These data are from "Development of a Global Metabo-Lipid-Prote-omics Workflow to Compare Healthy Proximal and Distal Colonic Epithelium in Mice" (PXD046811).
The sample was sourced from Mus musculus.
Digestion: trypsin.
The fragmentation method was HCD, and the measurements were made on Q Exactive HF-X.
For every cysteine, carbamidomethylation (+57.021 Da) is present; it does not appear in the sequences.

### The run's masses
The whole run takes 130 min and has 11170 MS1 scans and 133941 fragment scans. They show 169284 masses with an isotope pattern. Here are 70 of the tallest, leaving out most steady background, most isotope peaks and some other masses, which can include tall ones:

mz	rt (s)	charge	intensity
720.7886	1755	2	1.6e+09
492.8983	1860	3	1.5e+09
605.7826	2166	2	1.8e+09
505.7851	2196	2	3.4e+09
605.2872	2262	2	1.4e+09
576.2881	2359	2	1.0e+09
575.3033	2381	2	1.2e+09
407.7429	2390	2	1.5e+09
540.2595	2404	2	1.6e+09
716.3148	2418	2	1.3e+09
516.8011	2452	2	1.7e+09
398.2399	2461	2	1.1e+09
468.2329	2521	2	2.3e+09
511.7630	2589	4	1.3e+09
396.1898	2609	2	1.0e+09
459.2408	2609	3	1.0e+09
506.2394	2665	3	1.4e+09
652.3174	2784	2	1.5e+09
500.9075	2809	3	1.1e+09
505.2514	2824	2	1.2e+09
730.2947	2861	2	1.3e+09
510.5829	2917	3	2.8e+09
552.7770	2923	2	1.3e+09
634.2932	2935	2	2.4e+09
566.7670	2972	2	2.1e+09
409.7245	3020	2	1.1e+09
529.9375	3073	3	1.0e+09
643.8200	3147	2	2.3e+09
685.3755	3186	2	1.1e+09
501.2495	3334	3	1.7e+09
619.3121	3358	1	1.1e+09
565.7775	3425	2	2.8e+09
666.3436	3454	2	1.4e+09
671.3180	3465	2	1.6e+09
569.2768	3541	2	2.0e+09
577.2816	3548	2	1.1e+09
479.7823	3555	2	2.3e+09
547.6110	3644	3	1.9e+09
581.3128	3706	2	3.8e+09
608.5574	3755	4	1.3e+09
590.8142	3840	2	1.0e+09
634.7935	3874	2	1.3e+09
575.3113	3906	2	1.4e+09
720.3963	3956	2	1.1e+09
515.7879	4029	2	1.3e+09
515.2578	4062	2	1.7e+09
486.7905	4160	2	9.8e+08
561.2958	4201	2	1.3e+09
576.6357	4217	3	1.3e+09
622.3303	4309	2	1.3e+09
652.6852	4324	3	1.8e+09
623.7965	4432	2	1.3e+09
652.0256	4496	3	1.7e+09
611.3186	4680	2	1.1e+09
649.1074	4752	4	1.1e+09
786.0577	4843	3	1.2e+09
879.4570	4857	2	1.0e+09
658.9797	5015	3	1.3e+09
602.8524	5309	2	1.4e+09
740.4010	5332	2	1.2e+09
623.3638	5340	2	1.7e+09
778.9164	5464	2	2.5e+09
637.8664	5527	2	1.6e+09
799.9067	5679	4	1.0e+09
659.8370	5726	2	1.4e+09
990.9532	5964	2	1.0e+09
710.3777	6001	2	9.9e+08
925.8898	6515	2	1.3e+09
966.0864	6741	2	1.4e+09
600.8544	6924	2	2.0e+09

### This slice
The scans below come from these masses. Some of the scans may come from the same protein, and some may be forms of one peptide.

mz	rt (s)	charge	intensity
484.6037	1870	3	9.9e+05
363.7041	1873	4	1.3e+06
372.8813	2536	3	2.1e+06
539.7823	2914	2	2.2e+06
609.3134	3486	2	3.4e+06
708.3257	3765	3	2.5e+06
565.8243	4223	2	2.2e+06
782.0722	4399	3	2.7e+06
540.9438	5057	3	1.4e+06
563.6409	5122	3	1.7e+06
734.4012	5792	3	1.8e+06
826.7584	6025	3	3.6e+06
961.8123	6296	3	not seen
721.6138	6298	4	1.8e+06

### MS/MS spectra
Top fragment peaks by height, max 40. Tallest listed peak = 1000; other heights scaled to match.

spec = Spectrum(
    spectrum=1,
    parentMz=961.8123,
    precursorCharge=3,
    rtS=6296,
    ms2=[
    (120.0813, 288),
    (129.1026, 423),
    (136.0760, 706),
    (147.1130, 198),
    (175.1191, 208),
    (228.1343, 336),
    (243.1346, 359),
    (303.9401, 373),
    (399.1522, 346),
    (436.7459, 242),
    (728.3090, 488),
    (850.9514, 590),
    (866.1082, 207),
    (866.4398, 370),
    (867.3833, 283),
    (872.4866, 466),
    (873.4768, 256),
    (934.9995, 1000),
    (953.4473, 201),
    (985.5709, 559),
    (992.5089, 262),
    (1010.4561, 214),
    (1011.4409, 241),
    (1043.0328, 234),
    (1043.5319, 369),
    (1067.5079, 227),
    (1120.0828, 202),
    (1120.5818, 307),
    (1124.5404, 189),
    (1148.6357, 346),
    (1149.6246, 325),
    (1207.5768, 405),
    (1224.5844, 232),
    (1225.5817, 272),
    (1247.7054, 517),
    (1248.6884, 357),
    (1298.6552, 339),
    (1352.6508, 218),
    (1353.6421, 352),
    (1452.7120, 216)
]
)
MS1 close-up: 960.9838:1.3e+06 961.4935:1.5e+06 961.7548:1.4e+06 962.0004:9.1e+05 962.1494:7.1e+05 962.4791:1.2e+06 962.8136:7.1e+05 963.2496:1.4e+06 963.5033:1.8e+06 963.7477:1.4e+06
Potential peptides:
1. DKLIAEMDRFLLENQSLSGSCESLK (60%)
2. something unlisted (40%)
Peak annotations:
y1 147.1130
y8 867.3833
y10 1067.5079
y21++ 1207.5768
y1-H2O 129.1026
b18-H2O++ 1043.5319
immonium F 120.0813
Likely co-fragmented peptide: KGSITSVQAIYVPADDLTDPAPATTFAHLDATTVLSR, 4+, precursor 961.50. Ions: y1 175.1191, b9 872.4866, b10 985.5709, b11 1148.6357, b12 1247.7054

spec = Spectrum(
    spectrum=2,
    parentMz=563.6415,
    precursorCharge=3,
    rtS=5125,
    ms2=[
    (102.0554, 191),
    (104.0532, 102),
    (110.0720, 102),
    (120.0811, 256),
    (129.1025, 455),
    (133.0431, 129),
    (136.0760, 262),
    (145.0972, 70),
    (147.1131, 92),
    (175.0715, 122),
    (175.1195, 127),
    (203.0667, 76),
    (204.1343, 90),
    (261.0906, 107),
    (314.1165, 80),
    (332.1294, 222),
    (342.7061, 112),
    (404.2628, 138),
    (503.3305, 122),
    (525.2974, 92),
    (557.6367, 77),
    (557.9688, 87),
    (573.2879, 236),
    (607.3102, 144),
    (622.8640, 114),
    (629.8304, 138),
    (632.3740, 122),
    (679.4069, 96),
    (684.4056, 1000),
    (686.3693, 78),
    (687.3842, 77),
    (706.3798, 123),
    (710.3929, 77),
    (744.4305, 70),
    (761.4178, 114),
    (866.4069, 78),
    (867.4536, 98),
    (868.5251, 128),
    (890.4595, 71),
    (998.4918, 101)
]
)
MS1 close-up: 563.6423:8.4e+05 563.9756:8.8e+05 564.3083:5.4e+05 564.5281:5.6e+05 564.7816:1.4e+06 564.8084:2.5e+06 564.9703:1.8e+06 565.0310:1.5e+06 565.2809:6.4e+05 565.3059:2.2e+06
Potential peptides:
1. DSELKLLEEEVTKR (99%)
Peak annotations:
y1 175.1195
y3 404.2628
y4 503.3305
y5 632.3740
y6 761.4178
y7 890.4595
y10++ 622.8640
y11++ 679.4069
y13+++ 525.2974
b2 203.0667
b5 573.2879
b6 686.3693
a2 175.0715
precursor-H2O+++ 557.6367
precursor-NH3+++ 557.9688
immonium E 102.0554
Likely co-fragmented peptide: KSDIYVCMISYAHNVAAQGK, 4+, precursor 564.53. Ions: y1 147.1131, y2 204.1343, b5 607.3102, y7 687.3842, b6 706.3798, b7 866.4069

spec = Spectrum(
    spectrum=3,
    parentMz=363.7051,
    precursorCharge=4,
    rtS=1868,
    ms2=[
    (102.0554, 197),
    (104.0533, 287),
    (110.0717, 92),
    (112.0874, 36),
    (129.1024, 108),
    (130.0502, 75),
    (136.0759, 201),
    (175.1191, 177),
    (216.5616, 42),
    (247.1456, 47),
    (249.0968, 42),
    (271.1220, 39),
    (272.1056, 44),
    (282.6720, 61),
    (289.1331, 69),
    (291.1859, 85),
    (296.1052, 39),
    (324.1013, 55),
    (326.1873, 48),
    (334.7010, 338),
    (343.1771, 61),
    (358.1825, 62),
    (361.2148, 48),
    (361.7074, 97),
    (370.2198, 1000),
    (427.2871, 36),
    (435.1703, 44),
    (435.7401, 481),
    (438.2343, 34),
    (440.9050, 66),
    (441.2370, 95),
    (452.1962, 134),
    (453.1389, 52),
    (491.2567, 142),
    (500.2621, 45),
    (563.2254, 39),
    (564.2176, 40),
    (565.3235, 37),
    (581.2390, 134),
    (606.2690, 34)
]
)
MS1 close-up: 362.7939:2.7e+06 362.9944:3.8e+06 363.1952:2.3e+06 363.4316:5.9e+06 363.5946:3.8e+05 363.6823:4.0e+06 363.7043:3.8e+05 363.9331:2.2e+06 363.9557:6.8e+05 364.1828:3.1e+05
Potential peptides:
1. IQHVVESVRQEK (60%)
2. something unlisted (40%)
Peak annotations:
y7++ 438.2343
y1-H2O 129.1024
immonium E 102.0554
immonium H 110.0717
immonium R-NH3 112.0874

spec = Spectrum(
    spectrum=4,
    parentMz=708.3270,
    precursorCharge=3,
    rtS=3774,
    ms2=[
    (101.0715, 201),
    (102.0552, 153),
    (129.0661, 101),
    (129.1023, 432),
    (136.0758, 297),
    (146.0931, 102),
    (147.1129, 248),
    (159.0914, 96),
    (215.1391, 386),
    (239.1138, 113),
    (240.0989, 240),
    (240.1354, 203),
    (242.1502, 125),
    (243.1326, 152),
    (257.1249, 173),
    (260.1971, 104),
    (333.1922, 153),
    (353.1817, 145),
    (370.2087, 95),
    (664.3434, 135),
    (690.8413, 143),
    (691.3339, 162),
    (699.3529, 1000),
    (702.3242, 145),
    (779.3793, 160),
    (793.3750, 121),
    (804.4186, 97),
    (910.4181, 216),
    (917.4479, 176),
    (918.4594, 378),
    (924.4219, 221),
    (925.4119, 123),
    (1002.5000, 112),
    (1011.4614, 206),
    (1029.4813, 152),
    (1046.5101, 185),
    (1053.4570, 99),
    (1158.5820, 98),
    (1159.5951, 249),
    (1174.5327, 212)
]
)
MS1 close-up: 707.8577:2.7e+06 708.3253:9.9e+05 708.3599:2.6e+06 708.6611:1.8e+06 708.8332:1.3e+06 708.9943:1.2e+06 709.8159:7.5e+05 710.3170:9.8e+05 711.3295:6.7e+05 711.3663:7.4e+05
Potential peptides:
1. EKQLQDAEQEMEEMKEK (90%)
Peak annotations:
y1 147.1129
y5 664.3434
y6 793.3750
y7 924.4219
y8 1053.4570
y1-H2O 129.1023
b2-H2O 240.1354
b8-NH3 925.4119
a1 102.0552
precursor-H2O+++ 702.3242
immonium Q 101.0715
Likely co-fragmented peptide: EIYTMDSTTDIK, 2+, precursor 708.83. Ions: b2 243.1326, y2 260.1971, y7 779.3793, y8 910.4181, y9 1011.4614, y10 1174.5327

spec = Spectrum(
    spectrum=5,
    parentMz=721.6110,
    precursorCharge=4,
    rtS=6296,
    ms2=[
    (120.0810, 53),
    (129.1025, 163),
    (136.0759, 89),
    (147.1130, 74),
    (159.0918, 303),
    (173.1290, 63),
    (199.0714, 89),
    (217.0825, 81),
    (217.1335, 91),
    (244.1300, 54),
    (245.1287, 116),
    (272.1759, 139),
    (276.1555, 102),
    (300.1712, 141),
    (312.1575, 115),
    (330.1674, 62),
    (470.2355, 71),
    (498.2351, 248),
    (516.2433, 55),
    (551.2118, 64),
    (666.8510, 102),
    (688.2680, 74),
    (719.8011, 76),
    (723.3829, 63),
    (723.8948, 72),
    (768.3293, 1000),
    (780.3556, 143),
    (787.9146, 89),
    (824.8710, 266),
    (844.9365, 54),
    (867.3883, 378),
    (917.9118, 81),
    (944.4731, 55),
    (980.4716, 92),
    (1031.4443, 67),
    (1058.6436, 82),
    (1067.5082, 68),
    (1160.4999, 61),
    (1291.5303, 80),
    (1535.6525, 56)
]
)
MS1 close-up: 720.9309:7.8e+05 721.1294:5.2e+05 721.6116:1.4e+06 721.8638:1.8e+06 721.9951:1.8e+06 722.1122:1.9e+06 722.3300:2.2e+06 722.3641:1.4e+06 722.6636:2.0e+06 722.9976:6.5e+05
Potential peptides:
1. DKLIAEMDRFLLENQSLSGSCESLK (90%)
Peak annotations:
y1 147.1130
y7 780.3556
y8 867.3883
y9 980.4716
y10 1067.5082
b2 244.1300
b11++ 666.8510
b13++ 787.9146
b14++ 844.9365
y1-H2O 129.1025
immonium F 120.0810
Likely co-fragmented peptide: ESIWLPFMETELHCDEK, 3+, precursor 721.99. Ions: b2 217.0825, y2 276.1555, b3 330.1674, b4 516.2433, y4 551.2118, y5 688.2680, y8 1031.4443, y10 1291.5303, y12 1535.6525

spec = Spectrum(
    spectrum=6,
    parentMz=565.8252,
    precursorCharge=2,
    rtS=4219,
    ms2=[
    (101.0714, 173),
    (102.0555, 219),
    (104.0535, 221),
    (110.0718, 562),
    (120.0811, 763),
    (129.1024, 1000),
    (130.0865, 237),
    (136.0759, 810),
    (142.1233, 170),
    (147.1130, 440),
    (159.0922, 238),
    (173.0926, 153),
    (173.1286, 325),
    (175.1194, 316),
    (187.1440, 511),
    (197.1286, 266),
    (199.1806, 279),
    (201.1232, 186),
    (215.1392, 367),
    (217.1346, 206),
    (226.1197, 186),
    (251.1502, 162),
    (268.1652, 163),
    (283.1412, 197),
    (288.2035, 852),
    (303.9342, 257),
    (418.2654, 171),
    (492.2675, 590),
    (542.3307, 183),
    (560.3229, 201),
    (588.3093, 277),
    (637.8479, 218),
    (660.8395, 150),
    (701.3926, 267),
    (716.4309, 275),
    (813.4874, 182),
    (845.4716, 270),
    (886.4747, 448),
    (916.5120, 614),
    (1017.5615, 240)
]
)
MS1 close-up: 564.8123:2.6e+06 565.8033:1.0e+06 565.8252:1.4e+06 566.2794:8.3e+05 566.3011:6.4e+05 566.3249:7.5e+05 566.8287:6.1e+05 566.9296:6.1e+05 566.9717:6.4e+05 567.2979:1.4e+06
Potential peptides:
1. LTAENALSLAK (99%)
Peak annotations:
y1 147.1130
y4 418.2654
y7 716.4309
y8 845.4716
y9 916.5120
y10 1017.5615
b2 215.1392
y1-H2O 129.1024
y1-NH3 130.0865
y2-NH3 201.1232
b2-H2O 197.1286
b3-H2O 268.1652
a2 187.1440
immonium E 102.0555

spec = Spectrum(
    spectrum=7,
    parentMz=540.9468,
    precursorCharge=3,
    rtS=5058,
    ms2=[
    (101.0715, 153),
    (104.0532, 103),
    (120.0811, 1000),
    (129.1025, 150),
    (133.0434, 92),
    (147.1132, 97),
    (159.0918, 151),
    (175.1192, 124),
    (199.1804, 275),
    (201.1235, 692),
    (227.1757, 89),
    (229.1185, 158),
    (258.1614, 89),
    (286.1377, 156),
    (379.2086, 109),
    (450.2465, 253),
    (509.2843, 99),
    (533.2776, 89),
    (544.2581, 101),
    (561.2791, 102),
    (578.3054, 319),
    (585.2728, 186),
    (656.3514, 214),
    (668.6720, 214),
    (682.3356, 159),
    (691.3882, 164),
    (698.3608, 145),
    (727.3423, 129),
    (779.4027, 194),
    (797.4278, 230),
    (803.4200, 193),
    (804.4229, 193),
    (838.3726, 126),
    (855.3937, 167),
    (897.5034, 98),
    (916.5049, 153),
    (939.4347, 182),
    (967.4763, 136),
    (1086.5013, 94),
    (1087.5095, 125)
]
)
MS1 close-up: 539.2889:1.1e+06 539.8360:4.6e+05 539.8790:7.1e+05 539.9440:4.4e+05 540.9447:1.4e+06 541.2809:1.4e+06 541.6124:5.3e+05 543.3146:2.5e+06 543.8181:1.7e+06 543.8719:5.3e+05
Potential peptides:
1. ENKDLMAQIQAFGR (90%)
Peak annotations:
y1 175.1192
y3 379.2086
y4 450.2465
y5 578.3054
y6 691.3882
y5-NH3 561.2791
immonium Q 101.0715
immonium M 104.0532
immonium F 120.0811

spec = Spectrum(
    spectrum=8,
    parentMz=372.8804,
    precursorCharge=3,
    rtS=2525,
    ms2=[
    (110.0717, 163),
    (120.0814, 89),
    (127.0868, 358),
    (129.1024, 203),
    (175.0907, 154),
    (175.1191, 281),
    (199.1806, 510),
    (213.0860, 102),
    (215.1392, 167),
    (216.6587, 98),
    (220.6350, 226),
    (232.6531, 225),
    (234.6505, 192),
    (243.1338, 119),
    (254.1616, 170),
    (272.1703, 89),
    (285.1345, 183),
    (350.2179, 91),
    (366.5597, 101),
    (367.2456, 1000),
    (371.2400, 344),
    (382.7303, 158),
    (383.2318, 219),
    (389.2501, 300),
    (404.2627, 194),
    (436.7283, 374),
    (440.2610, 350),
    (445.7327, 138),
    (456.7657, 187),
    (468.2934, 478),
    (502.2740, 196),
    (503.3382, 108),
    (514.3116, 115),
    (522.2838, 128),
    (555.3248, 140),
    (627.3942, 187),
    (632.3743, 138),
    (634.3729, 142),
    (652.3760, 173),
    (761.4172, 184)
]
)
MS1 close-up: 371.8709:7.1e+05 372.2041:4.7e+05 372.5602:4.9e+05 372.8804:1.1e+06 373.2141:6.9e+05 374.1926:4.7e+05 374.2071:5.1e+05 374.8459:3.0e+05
Compared with scan 2, the neutral mass is about 572.28 Da lighter. Recurring here: that scan's y1, y3, y5 and y6.
Potential peptides:
1. LLEEEVTKR (99%)
Peak annotations:
y1 175.1191
y3 404.2627
y5 632.3743
y6 761.4172
y7++ 445.7327
y8++ 502.2740
y7-H2O++ 436.7283
a2 199.1806

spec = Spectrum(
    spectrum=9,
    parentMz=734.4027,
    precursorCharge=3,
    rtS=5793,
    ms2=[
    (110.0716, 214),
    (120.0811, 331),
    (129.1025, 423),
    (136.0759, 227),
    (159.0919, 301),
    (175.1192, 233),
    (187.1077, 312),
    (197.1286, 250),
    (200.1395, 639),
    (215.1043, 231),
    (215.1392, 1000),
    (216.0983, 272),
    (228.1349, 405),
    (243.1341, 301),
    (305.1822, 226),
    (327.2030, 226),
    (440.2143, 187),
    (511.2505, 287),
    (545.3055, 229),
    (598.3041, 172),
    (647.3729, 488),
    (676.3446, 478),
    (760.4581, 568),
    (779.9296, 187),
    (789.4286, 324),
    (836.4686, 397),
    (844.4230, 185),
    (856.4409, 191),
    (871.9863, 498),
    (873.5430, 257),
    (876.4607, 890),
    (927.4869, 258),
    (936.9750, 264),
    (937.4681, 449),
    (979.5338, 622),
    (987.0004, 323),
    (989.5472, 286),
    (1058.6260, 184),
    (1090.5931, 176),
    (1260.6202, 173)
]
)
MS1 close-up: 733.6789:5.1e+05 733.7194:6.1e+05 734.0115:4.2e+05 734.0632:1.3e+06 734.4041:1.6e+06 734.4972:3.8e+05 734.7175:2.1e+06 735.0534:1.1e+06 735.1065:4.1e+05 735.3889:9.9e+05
Potential peptides:
1. ELSQALENEKNALLTQISAK with an M+1 precursor (90%)
Peak annotations:
y3 305.1822
y6 647.3729
y7 760.4581
y8 873.5430
y10 1058.6260
y14++ 779.9296
y15++ 836.4686
y16++ 871.9863
y18++ 979.5338
b2 243.1341
y1-H2O 129.1025
y2-H2O 200.1395
b4-H2O 440.2143
b5-H2O 511.2505
a2 215.1392

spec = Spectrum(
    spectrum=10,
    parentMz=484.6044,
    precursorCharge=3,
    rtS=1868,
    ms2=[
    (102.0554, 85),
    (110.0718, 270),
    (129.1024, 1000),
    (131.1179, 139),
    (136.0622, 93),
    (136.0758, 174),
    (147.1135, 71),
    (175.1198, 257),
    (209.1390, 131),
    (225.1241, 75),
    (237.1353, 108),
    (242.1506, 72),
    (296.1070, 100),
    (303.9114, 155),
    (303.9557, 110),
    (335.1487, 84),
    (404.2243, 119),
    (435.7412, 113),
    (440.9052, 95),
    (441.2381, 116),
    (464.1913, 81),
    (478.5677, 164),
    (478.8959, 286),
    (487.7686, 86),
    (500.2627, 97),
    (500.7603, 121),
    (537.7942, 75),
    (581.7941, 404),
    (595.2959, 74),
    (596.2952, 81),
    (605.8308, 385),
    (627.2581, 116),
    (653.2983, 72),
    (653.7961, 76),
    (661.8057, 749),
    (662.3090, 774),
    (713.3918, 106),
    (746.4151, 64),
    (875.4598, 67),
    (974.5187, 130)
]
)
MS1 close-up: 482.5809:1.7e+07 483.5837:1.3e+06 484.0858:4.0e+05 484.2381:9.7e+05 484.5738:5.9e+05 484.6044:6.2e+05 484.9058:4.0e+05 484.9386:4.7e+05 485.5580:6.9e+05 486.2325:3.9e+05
Potential peptides:
1. IQHVVESVRQEK (90%)
Peak annotations:
y1 147.1135
y6 746.4151
y7 875.4598
y8 974.5187
y8++ 487.7686
y10++ 605.8308
y10+++ 404.2243
b2 242.1506
y1-H2O 129.1024
b2-NH3 225.1241
immonium E 102.0554
immonium H 110.0718

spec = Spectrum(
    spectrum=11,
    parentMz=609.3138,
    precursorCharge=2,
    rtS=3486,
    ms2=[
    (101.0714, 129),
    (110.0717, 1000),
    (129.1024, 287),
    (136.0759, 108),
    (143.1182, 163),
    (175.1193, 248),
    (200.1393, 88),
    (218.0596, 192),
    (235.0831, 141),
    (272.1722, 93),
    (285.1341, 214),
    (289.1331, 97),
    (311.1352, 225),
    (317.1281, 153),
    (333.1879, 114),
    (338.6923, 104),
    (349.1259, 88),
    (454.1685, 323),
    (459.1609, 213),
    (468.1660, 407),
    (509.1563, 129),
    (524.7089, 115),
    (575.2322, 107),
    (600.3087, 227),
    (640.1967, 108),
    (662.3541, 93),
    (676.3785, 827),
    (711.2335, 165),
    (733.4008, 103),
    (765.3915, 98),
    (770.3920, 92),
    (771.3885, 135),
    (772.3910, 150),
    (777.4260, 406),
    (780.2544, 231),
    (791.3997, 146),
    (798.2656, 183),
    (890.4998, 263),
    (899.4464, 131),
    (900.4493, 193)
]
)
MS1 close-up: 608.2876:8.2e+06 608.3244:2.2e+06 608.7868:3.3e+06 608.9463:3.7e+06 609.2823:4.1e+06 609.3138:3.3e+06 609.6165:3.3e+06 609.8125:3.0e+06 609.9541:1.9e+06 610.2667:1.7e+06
Potential peptides:
1. QAQVEICELK (60%)
2. something unlisted (40%)
Peak annotations:
y5 662.3541
y6 791.3997
y1-H2O 129.1024
b3-NH3 311.1352
a1 101.0714
precursor-H2O++ 600.3087

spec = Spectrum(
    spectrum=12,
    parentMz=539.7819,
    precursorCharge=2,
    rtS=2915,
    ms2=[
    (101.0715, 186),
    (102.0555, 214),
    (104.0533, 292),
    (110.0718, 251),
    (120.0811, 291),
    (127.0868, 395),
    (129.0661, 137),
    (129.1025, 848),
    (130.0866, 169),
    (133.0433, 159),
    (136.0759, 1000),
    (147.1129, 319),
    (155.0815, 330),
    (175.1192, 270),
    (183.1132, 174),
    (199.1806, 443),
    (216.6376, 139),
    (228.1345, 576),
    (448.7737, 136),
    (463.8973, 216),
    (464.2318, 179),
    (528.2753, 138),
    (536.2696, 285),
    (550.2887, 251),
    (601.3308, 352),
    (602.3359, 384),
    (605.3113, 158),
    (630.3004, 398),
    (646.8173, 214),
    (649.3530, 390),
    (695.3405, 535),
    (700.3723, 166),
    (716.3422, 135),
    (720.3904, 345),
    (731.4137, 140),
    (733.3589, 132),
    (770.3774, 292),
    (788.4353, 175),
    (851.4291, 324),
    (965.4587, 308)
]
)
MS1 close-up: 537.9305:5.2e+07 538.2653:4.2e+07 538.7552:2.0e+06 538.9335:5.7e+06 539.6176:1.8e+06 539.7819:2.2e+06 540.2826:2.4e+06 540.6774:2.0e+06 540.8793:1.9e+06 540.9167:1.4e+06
Potential peptides:
1. LNMALSSSQK (99%)
Peak annotations:
y1 147.1129
y5 536.2696
y6 649.3530
y7 720.3904
y8 851.4291
b2 228.1345
y1-H2O 129.1025
y1-NH3 130.0866
immonium Q 101.0715
immonium M 104.0533

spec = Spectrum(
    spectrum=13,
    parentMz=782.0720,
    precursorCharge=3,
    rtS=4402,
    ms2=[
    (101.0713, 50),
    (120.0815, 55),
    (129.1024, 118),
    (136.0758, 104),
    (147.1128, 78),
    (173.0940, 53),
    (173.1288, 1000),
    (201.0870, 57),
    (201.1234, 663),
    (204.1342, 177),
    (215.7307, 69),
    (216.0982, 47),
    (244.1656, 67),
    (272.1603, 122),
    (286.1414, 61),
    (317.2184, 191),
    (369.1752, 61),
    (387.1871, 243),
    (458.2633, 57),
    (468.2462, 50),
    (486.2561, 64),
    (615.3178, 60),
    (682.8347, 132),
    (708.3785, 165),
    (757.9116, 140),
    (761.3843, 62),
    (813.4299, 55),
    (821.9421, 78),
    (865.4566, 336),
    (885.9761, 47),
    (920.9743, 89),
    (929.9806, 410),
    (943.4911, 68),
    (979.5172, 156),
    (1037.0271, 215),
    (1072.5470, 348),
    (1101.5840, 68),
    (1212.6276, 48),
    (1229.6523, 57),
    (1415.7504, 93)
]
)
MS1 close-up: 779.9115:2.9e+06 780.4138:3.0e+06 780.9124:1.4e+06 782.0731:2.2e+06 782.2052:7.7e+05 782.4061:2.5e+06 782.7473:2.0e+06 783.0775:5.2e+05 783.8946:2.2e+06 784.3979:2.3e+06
Potential peptides:
1. SLADVESQVSVQNQEKDAVLGK (99%)
Peak annotations:
y1 147.1128
y2 204.1342
y3 317.2184
y5++ 244.1656
y10 1101.5840
y11 1229.6523
y13 1415.7504
y13++ 708.3785
y14++ 757.9116
y15++ 821.9421
y16++ 865.4566
y17++ 929.9806
y18++ 979.5172
y19++ 1037.0271
y20++ 1072.5470
b2 201.1234
b3 272.1603
b4 387.1871
b5 486.2561
y1-H2O 129.1024
y11-NH3 1212.6276
y15-NH3++ 813.4299
y17-H2O++ 920.9743
b4-H2O 369.1752
b5-H2O 468.2462
a2 173.1288
a5 458.2633
internal-SQ 216.0982
internal-ADV 286.1414
immonium Q 101.0713

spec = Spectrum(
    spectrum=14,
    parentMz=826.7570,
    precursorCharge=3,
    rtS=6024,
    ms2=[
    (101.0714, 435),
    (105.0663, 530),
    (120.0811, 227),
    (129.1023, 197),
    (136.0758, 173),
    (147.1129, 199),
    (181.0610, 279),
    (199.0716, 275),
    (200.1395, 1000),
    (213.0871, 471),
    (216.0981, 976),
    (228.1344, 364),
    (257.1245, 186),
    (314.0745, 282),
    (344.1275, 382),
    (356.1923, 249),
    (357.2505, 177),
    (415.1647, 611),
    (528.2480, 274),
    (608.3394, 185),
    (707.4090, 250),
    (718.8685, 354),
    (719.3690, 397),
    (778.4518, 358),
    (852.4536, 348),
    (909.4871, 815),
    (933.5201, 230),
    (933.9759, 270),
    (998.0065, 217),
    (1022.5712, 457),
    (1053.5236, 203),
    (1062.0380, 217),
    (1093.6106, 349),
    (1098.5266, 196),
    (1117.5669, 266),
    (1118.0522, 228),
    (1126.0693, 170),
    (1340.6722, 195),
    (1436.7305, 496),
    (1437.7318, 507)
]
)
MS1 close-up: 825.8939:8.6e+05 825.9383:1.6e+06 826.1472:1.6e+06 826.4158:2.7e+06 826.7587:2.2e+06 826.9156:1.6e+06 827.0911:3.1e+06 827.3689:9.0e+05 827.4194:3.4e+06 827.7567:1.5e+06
Potential peptides:
1. NLQQQYLQMSQEMTELRPLK (90%)
Peak annotations:
y1 147.1129
y3 357.2505
y14++ 852.4536
y15++ 933.9759
y16++ 998.0065
y17++ 1062.0380
y18++ 1126.0693
b2 228.1344
b3 356.1923
y1-H2O 129.1023
y17-NH3++ 1053.5236
a2 200.1395
immonium Q 101.0714
immonium Y 136.0758
Likely co-fragmented peptide: SQPDMAIMAVNTFVK, 2+, precursor 826.42. Ions: b2 216.0981, y5 608.3394, y6 707.4090, y7 778.4518, y8 909.4871, y9 1022.5712, y10 1093.6106, y13 1436.7305

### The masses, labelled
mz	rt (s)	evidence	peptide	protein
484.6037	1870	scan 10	IQHVVESVRQEK	Golgb1
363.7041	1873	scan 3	IQHVVESVRQEK (uncertain)	Golgb1, if the peptide is right
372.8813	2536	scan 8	LLEEEVTKR	Golgb1
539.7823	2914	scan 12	LNMALSSSQK	Golgb1
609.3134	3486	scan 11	QAQVEICELK (uncertain)	Golgb1, if the peptide is right
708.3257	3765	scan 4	EKQLQDAEQEMEEMKEK	Golgb1
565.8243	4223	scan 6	LTAENALSLAK	Golgb1
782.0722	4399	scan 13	SLADVESQVSVQNQEKDAVLGK	Golgb1
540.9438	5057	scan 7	ENKDLMAQIQAFGR	Golgb1
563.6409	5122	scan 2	DSELKLLEEEVTKR	Golgb1
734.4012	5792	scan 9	ELSQALENEKNALLTQISAK with an M+1 precursor	Golgb1
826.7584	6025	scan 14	NLQQQYLQMSQEMTELRPLK	Golgb1
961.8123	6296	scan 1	DKLIAEMDRFLLENQSLSGSCESLK (uncertain)	Golgb1, if the peptide is right
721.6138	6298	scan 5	DKLIAEMDRFLLENQSLSGSCESLK	Golgb1

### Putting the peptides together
- Scans 2, 4, 5, 6, 7, 8, 9, 10, 12, 13 and 14: 11 peptides of Golgb1 protein (Golgb1, B2RWW2). These scans cover residues 1508-1529, 1538-1562, 1621-1632, 1650-1666, 1849-1882, 2625-2634, 2706-2719, 2879-2898 and 3144-3154 of its 3238 residues. Scans 1, 3 and 11 may belong here too.